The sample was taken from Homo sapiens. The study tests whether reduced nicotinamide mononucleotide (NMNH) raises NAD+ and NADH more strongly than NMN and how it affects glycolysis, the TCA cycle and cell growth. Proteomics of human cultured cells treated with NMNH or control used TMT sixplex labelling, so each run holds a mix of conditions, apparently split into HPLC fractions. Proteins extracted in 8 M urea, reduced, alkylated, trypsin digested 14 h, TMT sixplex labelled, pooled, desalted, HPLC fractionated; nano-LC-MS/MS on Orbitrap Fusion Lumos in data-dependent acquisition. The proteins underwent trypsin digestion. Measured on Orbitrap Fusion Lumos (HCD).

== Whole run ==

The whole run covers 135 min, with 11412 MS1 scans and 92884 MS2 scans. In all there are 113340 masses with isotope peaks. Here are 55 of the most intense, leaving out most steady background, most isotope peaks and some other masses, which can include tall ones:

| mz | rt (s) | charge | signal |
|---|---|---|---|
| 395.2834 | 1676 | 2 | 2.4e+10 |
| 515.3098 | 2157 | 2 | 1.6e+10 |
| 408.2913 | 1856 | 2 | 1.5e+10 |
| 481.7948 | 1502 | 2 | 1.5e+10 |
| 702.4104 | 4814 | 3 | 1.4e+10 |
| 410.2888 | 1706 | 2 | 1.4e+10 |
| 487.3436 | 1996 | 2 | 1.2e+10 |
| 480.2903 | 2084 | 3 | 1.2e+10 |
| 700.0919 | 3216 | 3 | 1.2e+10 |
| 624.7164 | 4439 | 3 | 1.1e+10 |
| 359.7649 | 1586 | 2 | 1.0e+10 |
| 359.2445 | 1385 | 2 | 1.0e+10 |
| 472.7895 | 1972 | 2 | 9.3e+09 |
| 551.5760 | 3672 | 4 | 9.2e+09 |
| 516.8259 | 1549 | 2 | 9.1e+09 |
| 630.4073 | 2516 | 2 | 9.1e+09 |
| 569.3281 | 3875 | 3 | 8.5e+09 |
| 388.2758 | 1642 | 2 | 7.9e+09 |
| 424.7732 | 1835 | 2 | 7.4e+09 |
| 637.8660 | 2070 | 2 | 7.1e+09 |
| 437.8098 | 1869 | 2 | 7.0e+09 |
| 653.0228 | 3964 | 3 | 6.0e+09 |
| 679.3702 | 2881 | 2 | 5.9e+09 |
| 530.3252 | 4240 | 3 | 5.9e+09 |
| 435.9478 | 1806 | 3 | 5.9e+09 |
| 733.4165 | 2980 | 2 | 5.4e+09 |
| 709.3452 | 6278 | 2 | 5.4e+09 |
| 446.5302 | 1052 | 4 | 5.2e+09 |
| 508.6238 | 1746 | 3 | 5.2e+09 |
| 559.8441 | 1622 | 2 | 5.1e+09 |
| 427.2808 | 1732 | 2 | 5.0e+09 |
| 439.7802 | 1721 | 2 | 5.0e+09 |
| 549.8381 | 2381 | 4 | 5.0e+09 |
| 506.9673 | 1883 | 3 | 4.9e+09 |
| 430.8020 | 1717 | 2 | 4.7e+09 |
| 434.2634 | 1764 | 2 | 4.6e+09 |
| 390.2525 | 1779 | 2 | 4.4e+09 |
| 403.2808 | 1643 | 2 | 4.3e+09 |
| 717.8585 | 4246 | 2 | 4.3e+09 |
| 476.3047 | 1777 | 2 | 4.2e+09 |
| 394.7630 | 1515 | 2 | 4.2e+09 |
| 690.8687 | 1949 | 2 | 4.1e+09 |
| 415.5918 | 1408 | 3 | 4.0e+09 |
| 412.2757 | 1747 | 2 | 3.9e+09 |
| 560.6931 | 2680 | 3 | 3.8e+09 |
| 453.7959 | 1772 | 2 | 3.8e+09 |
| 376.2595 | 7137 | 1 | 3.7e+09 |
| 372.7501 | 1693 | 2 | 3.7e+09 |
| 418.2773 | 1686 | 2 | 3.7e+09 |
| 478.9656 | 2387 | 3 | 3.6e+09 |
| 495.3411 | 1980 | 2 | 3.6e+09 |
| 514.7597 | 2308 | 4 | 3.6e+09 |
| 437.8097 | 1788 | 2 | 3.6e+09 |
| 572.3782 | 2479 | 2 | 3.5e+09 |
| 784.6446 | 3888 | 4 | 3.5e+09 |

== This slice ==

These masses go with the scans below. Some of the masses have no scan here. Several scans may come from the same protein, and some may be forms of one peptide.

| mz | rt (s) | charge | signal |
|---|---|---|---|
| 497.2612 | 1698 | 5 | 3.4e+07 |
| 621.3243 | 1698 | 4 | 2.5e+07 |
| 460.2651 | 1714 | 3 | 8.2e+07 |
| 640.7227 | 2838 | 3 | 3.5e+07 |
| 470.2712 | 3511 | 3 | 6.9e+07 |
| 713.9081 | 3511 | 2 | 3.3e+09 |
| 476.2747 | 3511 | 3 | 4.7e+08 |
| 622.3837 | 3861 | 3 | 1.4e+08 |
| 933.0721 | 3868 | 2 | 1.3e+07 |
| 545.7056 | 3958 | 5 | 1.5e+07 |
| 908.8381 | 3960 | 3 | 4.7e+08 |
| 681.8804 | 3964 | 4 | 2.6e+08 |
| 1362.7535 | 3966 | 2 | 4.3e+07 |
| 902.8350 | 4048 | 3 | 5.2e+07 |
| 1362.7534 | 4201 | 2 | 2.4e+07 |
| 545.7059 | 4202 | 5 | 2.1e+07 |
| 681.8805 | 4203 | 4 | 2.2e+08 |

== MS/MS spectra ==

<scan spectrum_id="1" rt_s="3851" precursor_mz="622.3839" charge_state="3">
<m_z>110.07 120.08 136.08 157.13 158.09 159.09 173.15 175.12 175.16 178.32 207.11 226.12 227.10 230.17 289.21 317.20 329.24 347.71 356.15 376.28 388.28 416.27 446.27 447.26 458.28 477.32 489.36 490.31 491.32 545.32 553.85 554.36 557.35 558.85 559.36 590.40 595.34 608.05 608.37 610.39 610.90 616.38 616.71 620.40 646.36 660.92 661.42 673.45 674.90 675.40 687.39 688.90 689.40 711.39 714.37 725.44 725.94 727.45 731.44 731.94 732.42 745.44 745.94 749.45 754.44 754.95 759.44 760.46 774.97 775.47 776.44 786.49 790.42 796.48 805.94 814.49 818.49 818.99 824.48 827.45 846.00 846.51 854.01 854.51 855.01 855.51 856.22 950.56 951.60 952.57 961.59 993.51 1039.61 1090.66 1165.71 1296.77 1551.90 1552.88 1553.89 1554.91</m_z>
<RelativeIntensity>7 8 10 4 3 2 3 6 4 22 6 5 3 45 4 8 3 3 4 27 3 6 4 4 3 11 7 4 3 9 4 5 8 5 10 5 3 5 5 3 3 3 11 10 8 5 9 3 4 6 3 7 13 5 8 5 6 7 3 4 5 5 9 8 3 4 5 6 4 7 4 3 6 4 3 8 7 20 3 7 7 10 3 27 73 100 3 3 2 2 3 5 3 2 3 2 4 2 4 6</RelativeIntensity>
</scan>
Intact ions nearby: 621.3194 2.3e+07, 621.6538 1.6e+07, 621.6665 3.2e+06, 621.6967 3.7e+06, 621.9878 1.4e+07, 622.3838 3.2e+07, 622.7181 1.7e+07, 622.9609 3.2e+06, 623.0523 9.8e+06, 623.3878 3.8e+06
Ion assignments:
  376.28 y1 +K[TMT6plex]
  489.36 y2 +I
  620.40 y3 +M
  749.45 y4 +E
  553.85 y5++ +K[TMT6plex]
  610.39 y6++ +L
  660.92 y7++ +T
  725.44 y8++ +E
  774.97 y9++ +V
  317.20 b1 +[TMT6plex]-S
  416.27 b2 +V
  545.32 b3 +E
  646.36 b4 +T
  759.44 b5 +L
  558.85 b6++ +K[TMT6plex]
  688.90 b8++ +EM
  745.44 b9++ +I
  731.44 y4-H2O
  732.42 y4-NH3
  289.21 a1
  388.28 a2
  616.38 p-H2O+++
  616.71 p-NH3+++
  230.17 tag ion
  610.90 y6++ 13C
  661.42 y7++ 13C
  725.94 y8++ 13C
  745.94 b9++ 13C
  775.47 y9++ 13C
Peptide: [TMT6plex]-SVETLK[TMT6plex]EMIK[TMT6plex]
How sure: high
Runners-up: none in contention

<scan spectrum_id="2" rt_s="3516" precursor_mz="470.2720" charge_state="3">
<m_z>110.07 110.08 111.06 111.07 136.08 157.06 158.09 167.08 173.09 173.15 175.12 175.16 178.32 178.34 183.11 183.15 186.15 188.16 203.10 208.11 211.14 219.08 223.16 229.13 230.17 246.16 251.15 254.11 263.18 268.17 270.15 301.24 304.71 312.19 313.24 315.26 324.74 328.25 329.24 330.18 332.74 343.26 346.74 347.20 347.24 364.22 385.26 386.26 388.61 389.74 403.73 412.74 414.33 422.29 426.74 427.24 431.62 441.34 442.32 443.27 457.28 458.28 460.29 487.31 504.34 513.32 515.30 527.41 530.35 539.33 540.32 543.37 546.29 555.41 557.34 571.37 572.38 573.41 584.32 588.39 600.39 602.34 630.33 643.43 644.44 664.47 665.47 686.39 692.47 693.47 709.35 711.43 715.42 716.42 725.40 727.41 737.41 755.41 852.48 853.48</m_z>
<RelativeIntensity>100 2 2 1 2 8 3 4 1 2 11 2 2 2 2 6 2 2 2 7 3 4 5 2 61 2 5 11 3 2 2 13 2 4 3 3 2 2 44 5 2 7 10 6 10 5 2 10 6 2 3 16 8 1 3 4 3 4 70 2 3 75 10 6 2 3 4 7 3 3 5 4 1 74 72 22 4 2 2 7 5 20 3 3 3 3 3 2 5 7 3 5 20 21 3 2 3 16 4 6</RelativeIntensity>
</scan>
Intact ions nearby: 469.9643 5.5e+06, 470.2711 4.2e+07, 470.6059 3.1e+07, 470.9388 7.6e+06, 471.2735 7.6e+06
Ion assignments:
  175.12 y1 +R
  246.16 y2 +A
  347.20 y3 +T
  460.29 y4 +I
  557.34 y5 +P
  343.26 b1 +[TMT6plex]-L
  458.28 b2 +D
  571.37 b3 +I
  686.39 b4 +D
  755.41 b5 +S[Dehydrated]
  852.48 b6 +P
  158.09 y1-NH3
  229.13 y2-NH3
  330.18 y3-NH3
  539.33 y5-H2O
  540.32 y5-NH3
  737.41 b5-H2O
  315.26 a1
  543.37 a3
  312.19 PIT internal
  230.17 tag ion
Peptide: [TMT6plex]-LDIDS[Dehydrated]PPITAR
How sure: medium
Runners-up: [TMT6plex]-LDID[Dehydrated]SPPITAR [very low]
Positional isomers that this scan does not fully resolve.

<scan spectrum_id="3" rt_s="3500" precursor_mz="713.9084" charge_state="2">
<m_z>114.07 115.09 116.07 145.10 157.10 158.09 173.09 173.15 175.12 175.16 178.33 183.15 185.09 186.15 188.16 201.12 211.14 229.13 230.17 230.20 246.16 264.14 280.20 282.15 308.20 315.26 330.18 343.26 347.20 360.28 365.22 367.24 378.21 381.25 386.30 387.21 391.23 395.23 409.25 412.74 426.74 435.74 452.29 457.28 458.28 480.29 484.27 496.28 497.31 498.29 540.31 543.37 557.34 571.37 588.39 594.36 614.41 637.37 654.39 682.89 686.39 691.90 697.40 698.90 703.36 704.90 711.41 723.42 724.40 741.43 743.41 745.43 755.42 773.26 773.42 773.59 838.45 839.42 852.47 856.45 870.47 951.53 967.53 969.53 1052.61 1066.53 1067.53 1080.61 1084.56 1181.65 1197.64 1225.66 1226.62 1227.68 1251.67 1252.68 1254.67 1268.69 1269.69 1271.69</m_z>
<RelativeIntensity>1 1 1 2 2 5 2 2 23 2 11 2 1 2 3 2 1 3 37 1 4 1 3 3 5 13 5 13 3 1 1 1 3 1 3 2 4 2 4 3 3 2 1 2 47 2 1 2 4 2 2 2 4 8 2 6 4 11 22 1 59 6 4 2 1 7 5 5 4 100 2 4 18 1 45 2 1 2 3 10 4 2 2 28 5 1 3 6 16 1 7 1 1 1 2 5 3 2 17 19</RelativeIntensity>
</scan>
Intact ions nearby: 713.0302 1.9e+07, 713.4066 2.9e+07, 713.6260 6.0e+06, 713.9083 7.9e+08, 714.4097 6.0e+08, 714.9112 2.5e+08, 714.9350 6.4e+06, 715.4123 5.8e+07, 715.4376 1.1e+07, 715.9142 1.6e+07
Ion assignments:
  175.12 y1 +R
  246.16 y2 +A
  347.20 y3 +T
  557.34 y5 +PI
  654.39 y6 +P
  741.43 y7 +S
  856.45 y8 +D
  969.53 y9 +I
  1084.56 y10 +D
  343.26 b1 +[TMT6plex]-L
  458.28 b2 +D
  571.37 b3 +I
  686.39 b4 +D
  773.42 b5 +S
  870.47 b6 +P
  967.53 b7 +P
  1080.61 b8 +I
  158.09 y1-NH3
  229.13 y2-NH3
  330.18 y3-NH3
  540.31 y5-NH3
  637.37 y6-NH3
  723.42 y7-H2O
  724.40 y7-NH3
  838.45 y8-H2O
  839.42 y8-NH3
  951.53 y9-H2O
  1067.53 y10-NH3
  755.42 b5-H2O
  852.47 b6-H2O
  315.26 a1
  543.37 a3
  745.43 a5
  1052.61 a8
  704.90 p-H2O++
  145.10 TA-CO internal
  157.10 SP-CO internal
  173.09 TA internal
  183.15 PI-CO internal
  185.09 SP internal
  211.14 PI internal
  264.14 SPP-H2O internal
  282.15 SPP internal
  308.20 PPI internal
  395.23 SPPI internal
  409.25 PPIT internal
  480.29 PPITA internal
  230.17 tag ion
Peptide: [TMT6plex]-LDIDSPPITAR
How sure: high
Runners-up: none in contention

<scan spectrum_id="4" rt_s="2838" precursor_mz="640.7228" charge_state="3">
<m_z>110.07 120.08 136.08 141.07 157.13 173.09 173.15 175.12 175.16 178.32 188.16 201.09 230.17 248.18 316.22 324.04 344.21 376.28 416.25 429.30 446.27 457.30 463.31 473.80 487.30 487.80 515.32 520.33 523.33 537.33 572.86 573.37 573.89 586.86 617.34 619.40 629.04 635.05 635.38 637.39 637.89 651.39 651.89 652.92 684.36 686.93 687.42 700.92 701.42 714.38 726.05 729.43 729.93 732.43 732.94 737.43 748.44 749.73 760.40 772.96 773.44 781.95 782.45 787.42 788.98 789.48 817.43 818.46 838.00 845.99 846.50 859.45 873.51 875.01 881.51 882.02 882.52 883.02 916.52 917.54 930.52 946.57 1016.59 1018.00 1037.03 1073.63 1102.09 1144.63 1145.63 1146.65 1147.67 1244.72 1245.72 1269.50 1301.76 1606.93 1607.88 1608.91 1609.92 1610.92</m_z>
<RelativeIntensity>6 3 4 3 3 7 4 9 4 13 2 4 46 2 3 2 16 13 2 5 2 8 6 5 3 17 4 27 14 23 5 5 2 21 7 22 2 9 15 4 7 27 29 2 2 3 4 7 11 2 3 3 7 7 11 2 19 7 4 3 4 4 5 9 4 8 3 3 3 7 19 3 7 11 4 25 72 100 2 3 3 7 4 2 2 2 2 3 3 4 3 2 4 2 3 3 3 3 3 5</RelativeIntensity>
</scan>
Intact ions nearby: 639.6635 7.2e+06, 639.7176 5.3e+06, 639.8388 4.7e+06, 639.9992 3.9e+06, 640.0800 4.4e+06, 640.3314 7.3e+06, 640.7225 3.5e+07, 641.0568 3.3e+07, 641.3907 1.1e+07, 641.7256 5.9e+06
Ion assignments:
  376.28 y1 +K[TMT6plex]
  463.31 y2 +S
  520.33 y3 +G
  619.40 y4 +V
  748.44 y5 +E
  946.57 y7 +VV
  732.43 y9++ +C[Carbamidomethyl]K[TMT6plex]
  788.98 y10++ +I
  344.21 b1 +[TMT6plex]-N
  457.30 b2 +I
  487.80 b4++ +C[Carbamidomethyl]K[TMT6plex]
  537.33 b5++ +V
  586.86 b6++ +V
  1301.76 b7 +E
  651.39 b7++
  700.92 b8++ +V
  729.43 b9++ +G
  316.22 a1
  429.30 a2
  635.05 p-NH3+++
  230.17 tag ion
  651.89 b7++ 13C
  701.42 b8++ 13C
  732.94 y9++ 13C
Peptide: [TMT6plex]-NIC[Carbamidomethyl]K[TMT6plex]VVEVGSK[TMT6plex]
How sure: high
Runners-up: none in contention

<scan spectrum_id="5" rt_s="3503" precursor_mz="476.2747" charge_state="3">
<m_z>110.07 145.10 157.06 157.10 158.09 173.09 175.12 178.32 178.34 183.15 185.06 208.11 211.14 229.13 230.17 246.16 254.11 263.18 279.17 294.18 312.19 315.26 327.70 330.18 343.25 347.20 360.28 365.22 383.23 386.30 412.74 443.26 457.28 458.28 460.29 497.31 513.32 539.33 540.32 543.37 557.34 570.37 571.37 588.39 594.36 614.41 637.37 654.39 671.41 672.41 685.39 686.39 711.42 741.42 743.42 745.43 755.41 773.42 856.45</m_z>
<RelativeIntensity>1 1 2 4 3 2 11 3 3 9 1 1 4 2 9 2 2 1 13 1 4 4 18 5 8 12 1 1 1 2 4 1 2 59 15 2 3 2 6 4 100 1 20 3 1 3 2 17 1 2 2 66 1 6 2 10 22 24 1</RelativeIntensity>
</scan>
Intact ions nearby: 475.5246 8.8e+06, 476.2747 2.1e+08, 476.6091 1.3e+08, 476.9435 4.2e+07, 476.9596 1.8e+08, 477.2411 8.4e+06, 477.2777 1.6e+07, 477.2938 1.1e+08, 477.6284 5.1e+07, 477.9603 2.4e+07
The same neutral mass as scan 3, in a different charge state and at about the same time. The peaks in common include that scan's b5, y1, y2, y3, y5, y6, y7 and y8.
Ion assignments:
  175.12 y1 +R
  246.16 y2 +A
  347.20 y3 +T
  460.29 y4 +I
  557.34 y5 +P
  279.17 y5++
  654.39 y6 +P
  327.70 y6++
  741.42 y7 +S
  856.45 y8 +D
  343.25 b1 +[TMT6plex]-L
  458.28 b2 +D
  571.37 b3 +I
  686.39 b4 +D
  773.42 b5 +S
  158.09 y1-NH3
  229.13 y2-NH3
  330.18 y3-NH3
  443.26 y4-NH3
  539.33 y5-H2O
  540.32 y5-NH3
  637.37 y6-NH3
  755.41 b5-H2O
  315.26 a1
  543.37 a3
  745.43 a5
  145.10 TA-CO internal
  173.09 TA internal
  183.15 PI-CO internal
  211.14 PI internal
  294.18 PIT-H2O internal
  312.19 PIT internal
  383.23 PITA internal
  230.17 tag ion
Peptide: [TMT6plex]-LDIDSPPITAR
How sure: high
Runners-up: none in contention

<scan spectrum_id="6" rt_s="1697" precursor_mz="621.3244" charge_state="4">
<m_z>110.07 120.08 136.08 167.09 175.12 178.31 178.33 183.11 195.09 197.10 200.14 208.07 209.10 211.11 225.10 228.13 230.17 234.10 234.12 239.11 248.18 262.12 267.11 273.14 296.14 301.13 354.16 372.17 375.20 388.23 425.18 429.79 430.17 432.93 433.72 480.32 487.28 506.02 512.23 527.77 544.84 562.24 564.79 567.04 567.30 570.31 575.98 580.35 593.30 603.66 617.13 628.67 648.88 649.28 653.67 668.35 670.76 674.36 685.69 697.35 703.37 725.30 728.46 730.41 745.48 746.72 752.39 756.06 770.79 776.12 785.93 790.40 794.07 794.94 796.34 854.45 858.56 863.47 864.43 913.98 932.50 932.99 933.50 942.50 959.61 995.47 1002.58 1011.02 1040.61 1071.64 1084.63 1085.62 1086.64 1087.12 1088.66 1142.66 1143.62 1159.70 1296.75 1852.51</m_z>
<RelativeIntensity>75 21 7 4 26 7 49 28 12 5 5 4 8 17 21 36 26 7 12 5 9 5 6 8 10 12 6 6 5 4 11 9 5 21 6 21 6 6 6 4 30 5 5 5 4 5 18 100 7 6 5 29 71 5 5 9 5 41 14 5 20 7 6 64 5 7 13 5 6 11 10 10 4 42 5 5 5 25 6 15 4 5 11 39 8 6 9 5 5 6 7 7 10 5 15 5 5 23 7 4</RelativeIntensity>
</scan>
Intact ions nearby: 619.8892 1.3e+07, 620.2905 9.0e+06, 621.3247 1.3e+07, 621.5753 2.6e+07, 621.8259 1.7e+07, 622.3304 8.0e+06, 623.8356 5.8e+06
Ion assignments:
  175.12 y1 +R
  388.23 y3 +NV
  745.48 y4 +K[TMT6plex]
  858.56 y5 +I
  429.79 y5++
  959.61 y6 +T
  480.32 y6++
  1088.66 y7 +E
  544.84 y7++
  1159.70 y8 +A
  580.35 y8++
  1296.75 y9 +H
  648.88 y9++
  432.93 y9+++
  730.41 y10++ +Y
  487.28 y10+++
  794.94 y11++ +E
  863.47 y12++ +H
  575.98 y12+++
  913.98 y13++ +T
  942.50 y14++ +G
  628.67 y14+++
  1011.02 y15++ +H
  674.36 y15+++
  703.37 y16+++ +S
  527.77 y16++++
  752.39 y17+++ +F
  790.40 y18+++ +N
  228.13 b2 +LN
  375.20 b3 +F
  512.23 b9++
  728.46 y4-NH3
  1071.64 y7-NH3
  785.93 y11-H2O++
  854.45 y12-H2O++
  933.50 y14-H2O++
  211.11 b2-NH3
  200.14 a2
  167.09 HG-CO internal
  195.09 HG internal
  197.10 SH-CO internal
  209.10 HA internal
  225.10 SH internal
  234.12 NF-CO internal
  239.11 TH internal
  262.12 NF internal
  267.11 HE internal
  273.14 YH-CO internal
  296.14 HGT internal
  301.13 YH internal
  354.16 FSH-H2O internal
  372.17 FSH internal
  425.18 GTHE internal
  430.17 HEY internal
  110.07 imm(H)
  120.08 imm(F)
  136.08 imm(Y)
  230.17 tag ion
Peptide: LNFSHGTHEYHAETIK[TMT6plex]NVR
How sure: high
Runners-up: none in contention

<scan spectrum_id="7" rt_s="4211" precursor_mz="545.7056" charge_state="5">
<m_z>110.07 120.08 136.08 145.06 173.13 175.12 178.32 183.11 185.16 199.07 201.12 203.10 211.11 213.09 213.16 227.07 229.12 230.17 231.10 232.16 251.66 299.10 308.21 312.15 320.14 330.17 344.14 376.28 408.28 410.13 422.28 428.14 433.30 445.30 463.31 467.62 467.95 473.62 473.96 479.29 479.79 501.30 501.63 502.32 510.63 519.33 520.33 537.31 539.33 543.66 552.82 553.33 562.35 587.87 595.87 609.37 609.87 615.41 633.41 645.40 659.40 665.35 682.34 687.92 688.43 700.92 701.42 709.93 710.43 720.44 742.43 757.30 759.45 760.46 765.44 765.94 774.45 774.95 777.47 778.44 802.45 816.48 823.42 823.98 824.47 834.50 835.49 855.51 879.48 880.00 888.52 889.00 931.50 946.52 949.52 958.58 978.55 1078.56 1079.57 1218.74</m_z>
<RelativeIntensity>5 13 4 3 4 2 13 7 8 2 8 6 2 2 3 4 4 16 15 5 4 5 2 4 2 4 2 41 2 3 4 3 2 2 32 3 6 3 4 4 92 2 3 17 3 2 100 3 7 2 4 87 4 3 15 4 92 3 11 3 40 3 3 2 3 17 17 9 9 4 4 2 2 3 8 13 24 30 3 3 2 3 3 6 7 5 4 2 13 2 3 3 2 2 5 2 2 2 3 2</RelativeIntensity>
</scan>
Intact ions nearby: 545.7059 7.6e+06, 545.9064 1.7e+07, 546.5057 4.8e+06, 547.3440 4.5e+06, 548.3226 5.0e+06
Ion assignments:
  376.28 y1 +K[TMT6plex]
  463.31 y2 +S
  232.16 y2++
  520.33 y3 +G
  633.41 y4 +L
  720.44 y5 +S
  777.47 y6 +G
  834.50 y7 +G
  949.52 y8 +N[Deamidated]
  1078.56 y9 +E
  422.28 b4++
  958.58 b5 +D
  479.79 b5++
  553.33 b6++ +F
  609.87 b7++ +L
  659.40 b8++ +V
  709.93 b9++ +T
  774.45 b10++ +E
  823.98 b11++ +V
  445.30 y2-H2O
  502.32 y3-H2O
  251.66 y3-H2O++
  615.41 y4-H2O
  308.21 y4-H2O++
  759.45 y6-H2O
  816.48 y7-H2O
  931.50 y8-H2O
  700.92 b9-H2O++
  765.44 b10-H2O++
  145.06 GS internal
  173.13 VT-CO internal
  183.11 VT-H2O internal
  185.16 LV-CO internal
  201.12 VT internal
  203.10 TE-CO internal
  211.11 EV-H2O internal
  213.09 TE-H2O internal
  213.16 LV internal
  229.12 EV internal
  231.10 TE internal
  312.15 VTE-H2O internal
  330.17 VTE internal
  344.14 VEN[Deamidated] internal
  120.08 imm(F)
  230.17 tag ion
  701.42 b9-H2O++ 13C
  710.43 b9++ 13C
  765.94 b10-H2O++ 13C
  774.95 b10++ 13C
  1079.57 y9 13C
Peptide: [TMT6plex]-QK[TMT6plex]GADFLVTEVEN[Deamidated]GGSLGSK[TMT6plex]
How sure: high
Runners-up: none in contention

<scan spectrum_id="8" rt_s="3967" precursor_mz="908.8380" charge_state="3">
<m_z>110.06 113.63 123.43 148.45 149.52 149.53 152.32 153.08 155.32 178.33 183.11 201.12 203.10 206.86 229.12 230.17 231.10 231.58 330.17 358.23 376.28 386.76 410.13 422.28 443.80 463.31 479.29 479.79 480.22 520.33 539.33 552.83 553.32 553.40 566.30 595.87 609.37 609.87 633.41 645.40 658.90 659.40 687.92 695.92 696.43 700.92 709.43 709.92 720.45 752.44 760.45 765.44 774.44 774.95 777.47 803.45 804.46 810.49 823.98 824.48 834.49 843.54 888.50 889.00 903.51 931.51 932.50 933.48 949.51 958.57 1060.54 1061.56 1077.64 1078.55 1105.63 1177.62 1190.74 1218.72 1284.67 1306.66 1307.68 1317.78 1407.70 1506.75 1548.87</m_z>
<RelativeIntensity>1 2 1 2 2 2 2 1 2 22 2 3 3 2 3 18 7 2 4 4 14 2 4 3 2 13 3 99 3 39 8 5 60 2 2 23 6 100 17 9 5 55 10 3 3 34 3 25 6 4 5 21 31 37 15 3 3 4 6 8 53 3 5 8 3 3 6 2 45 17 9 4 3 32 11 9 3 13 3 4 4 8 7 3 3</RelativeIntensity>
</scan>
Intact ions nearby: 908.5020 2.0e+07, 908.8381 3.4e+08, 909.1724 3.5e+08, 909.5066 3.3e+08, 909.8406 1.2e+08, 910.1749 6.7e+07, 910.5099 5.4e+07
The same neutral mass as scan 7, in a different charge state, but 4 min earlier. The peaks in common include scan 7's y2, y3, y4, y5, y6, y7, y8 and y9.
Ion assignments:
  376.28 y1 +K[TMT6plex]
  463.31 y2 +S
  520.33 y3 +G
  633.41 y4 +L
  720.45 y5 +S
  777.47 y6 +G
  834.49 y7 +G
  949.51 y8 +N[Deamidated]
  1078.55 y9 +E
  1177.62 y10 +V
  1306.66 y11 +E
  1407.70 y12 +T
  358.23 b1 +[TMT6plex]-Q
  386.76 b3++ +K[TMT6plex]G
  843.54 b4 +A
  958.57 b5 +D
  479.79 b5++
  1105.63 b6 +F
  553.32 b6++
  1218.72 b7 +L
  609.87 b7++
  1317.78 b8 +V
  659.40 b8++
  709.92 b9++ +T
  774.44 b10++ +E
  823.98 b11++ +V
  888.50 b12++ +E
  931.51 y8-H2O
  1060.54 y9-H2O
  700.92 b9-H2O++
  765.44 b10-H2O++
  1077.64 a6
  183.11 VT-H2O internal
  201.12 VT internal
  203.10 TE-CO internal
  229.12 EV internal
  231.10 TE internal
  330.17 VTE internal
  230.17 tag ion
  774.95 b10++ 13C
  824.48 b11++ 13C
  889.00 b12++ 13C
  1307.68 y11 13C
Peptide: [TMT6plex]-QK[TMT6plex]GADFLVTEVEN[Deamidated]GGSLGSK[TMT6plex]
How sure: high
Runners-up: none in contention

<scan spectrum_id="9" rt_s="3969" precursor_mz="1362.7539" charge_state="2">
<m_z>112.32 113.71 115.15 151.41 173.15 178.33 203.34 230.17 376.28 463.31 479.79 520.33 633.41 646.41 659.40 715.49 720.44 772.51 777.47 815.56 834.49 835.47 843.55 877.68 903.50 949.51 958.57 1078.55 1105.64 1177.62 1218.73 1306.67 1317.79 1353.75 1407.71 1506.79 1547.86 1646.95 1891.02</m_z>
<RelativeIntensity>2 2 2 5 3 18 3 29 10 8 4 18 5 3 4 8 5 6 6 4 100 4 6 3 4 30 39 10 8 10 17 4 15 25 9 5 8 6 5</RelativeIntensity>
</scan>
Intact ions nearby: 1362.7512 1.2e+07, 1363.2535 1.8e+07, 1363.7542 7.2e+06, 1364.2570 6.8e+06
The same neutral mass as scan 8, in a different charge state and at about the same time. The peaks in common include scan 8's y5, y6, y7, y8, y9, y10, y11 and y12.
Ion assignments:
  376.28 y1 +K[TMT6plex]
  463.31 y2 +S
  520.33 y3 +G
  633.41 y4 +L
  720.44 y5 +S
  777.47 y6 +G
  834.49 y7 +G
  949.51 y8 +N[Deamidated]
  1078.55 y9 +E
  1177.62 y10 +V
  1306.67 y11 +E
  1407.71 y12 +T
  1506.79 y13 +V
  715.49 b2 +[TMT6plex]-QK[TMT6plex]
  772.51 b3 +G
  843.55 b4 +A
  958.57 b5 +D
  1105.64 b6 +F
  1218.73 b7 +L
  1317.79 b8 +V
  1646.95 b11 +TEV
  1891.02 b13 +EN[Deamidated]
  1353.75 p-H2O++
  230.17 tag ion
Peptide: [TMT6plex]-QK[TMT6plex]GADFLVTEVEN[Deamidated]GGSLGSK[TMT6plex]
How sure: high
Runners-up: none in contention

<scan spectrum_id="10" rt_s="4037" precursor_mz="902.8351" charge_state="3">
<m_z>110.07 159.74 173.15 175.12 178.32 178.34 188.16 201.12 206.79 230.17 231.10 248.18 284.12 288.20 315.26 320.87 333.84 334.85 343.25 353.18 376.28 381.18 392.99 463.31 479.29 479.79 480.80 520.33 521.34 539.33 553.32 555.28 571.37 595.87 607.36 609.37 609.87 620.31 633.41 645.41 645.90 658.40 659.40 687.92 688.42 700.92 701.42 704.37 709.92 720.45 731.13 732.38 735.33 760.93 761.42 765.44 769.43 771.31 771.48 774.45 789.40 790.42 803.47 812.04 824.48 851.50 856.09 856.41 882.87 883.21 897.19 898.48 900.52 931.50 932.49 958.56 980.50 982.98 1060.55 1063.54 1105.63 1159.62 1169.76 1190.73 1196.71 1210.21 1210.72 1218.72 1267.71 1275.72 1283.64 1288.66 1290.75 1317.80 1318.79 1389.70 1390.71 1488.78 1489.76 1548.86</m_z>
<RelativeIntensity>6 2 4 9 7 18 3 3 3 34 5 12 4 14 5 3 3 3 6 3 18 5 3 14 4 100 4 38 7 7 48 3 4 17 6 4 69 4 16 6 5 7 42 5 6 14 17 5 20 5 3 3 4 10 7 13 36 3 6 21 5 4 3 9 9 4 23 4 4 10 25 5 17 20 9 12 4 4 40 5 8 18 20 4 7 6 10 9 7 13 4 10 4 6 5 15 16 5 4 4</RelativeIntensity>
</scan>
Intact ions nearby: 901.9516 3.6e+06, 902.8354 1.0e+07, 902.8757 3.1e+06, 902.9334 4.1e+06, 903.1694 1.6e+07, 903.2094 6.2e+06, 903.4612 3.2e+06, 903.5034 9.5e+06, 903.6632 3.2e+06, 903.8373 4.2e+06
Compared with scan 7, the neutral mass is about 18.01 Da lighter. Recurring here: that scan's b8++, b9++, b10++, y1, y2, y3, y4 and y5. Shifted by that mass: that scan's y8 to 931.50, y9 to 1060.55.
Ion assignments:
  376.28 y1 +K[TMT6plex]
  463.31 y2 +S
  520.33 y3 +G
  633.41 y4 +L
  720.45 y5 +S
  931.50 y8 +N[Ammonia-loss]GG
  1060.55 y9 +E
  1159.62 y10 +V
  1288.66 y11 +E
  1389.70 y12 +T
  1488.78 y13 +V
  958.56 b5
  479.79 b5++
  1105.63 b6 +F
  553.32 b6++
  1218.72 b7 +L
  609.87 b7++
  1317.80 b8 +V
  659.40 b8++
  709.92 b9++ +T
  774.45 b10++ +E
  700.92 b9-H2O++
  765.44 b10-H2O++
  1190.73 a7
  201.12 VT internal
  231.10 TE internal
  230.17 tag ion
  701.42 b9-H2O++ 13C
  1390.71 y12 13C
Peptide: [TMT6plex]-QK[TMT6plex]GADFLVTEVEN[Ammonia-loss]GGSLGSK[TMT6plex]
How sure: medium
Runners-up: none in contention

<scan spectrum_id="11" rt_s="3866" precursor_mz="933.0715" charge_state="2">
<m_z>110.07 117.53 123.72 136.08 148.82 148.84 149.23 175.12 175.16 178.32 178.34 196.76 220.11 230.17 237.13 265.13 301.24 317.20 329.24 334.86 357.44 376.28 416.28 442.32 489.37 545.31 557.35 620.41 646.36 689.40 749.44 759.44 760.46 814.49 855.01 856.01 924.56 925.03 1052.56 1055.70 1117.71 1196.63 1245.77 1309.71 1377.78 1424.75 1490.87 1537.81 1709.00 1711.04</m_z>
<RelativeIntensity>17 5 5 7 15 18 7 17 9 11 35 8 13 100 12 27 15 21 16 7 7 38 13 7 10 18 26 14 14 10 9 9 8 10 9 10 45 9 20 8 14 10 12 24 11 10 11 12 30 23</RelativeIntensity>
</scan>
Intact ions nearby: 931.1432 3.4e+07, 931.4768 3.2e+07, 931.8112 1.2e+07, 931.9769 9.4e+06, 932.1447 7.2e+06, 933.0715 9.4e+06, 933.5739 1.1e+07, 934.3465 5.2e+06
The same neutral mass as scan 1, in a different charge state and at about the same time. Recurring here: that scan's b2, b3, b4, b5, y1, y2, y3 and y4.
Ion assignments:
  376.28 y1 +K[TMT6plex]
  489.37 y2 +I
  620.41 y3 +M
  749.44 y4 +E
  317.20 b1 +[TMT6plex]-S
  416.28 b2 +V
  545.31 b3 +E
  646.36 b4 +T
  759.44 b5 +L
  924.56 p-NH3++
  230.17 tag ion
Peptide: [TMT6plex]-SVETLK[TMT6plex]EMIK[TMT6plex]
How sure: high
Runners-up: none in contention

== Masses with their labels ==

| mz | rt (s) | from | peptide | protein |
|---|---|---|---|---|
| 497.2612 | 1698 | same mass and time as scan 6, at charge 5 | LNFSHGTHEYHAETIK[TMT6plex]NVR | PKM |
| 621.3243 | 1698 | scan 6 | LNFSHGTHEYHAETIK[TMT6plex]NVR | PKM |
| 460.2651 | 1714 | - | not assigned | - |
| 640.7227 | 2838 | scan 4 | [TMT6plex]-NIC[Carbamidomethyl]K[TMT6plex]VVEVGSK[TMT6plex] | PKM |
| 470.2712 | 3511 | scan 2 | [TMT6plex]-LDIDS[Dehydrated]PPITAR (site uncertain) | PKM |
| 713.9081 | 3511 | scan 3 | [TMT6plex]-LDIDSPPITAR | PKM |
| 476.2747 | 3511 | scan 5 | [TMT6plex]-LDIDSPPITAR | PKM |
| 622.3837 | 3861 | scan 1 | [TMT6plex]-SVETLK[TMT6plex]EMIK[TMT6plex] | PKM |
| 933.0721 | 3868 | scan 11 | [TMT6plex]-SVETLK[TMT6plex]EMIK[TMT6plex] | PKM |
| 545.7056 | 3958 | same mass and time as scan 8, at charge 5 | [TMT6plex]-QK[TMT6plex]GADFLVTEVEN[Deamidated]GGSLGSK[TMT6plex] | PKM |
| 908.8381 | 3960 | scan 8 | [TMT6plex]-QK[TMT6plex]GADFLVTEVEN[Deamidated]GGSLGSK[TMT6plex] | PKM |
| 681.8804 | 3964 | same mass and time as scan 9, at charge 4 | [TMT6plex]-QK[TMT6plex]GADFLVTEVEN[Deamidated]GGSLGSK[TMT6plex] | PKM |
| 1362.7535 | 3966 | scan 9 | [TMT6plex]-QK[TMT6plex]GADFLVTEVEN[Deamidated]GGSLGSK[TMT6plex] | PKM |
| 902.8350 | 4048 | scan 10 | [TMT6plex]-QK[TMT6plex]GADFLVTEVEN[Ammonia-loss]GGSLGSK[TMT6plex] (uncertain) | PKM, if the peptide is right |
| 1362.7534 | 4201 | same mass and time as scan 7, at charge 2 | [TMT6plex]-QK[TMT6plex]GADFLVTEVEN[Deamidated]GGSLGSK[TMT6plex] | PKM |
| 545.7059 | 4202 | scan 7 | [TMT6plex]-QK[TMT6plex]GADFLVTEVEN[Deamidated]GGSLGSK[TMT6plex] | PKM |
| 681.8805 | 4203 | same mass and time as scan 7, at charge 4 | [TMT6plex]-QK[TMT6plex]GADFLVTEVEN[Deamidated]GGSLGSK[TMT6plex] | PKM |

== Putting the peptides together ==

- Scans 1, 2, 3, 4, 5, 6, 7, 8, 9 and 11: 5 peptides of Pyruvate kinase PKM (PKM, P14618). These scans cover residues 33-43, 57-66, 74-92, 163-173 and 187-206 of its 531 residues. Scan 10 may belong here too.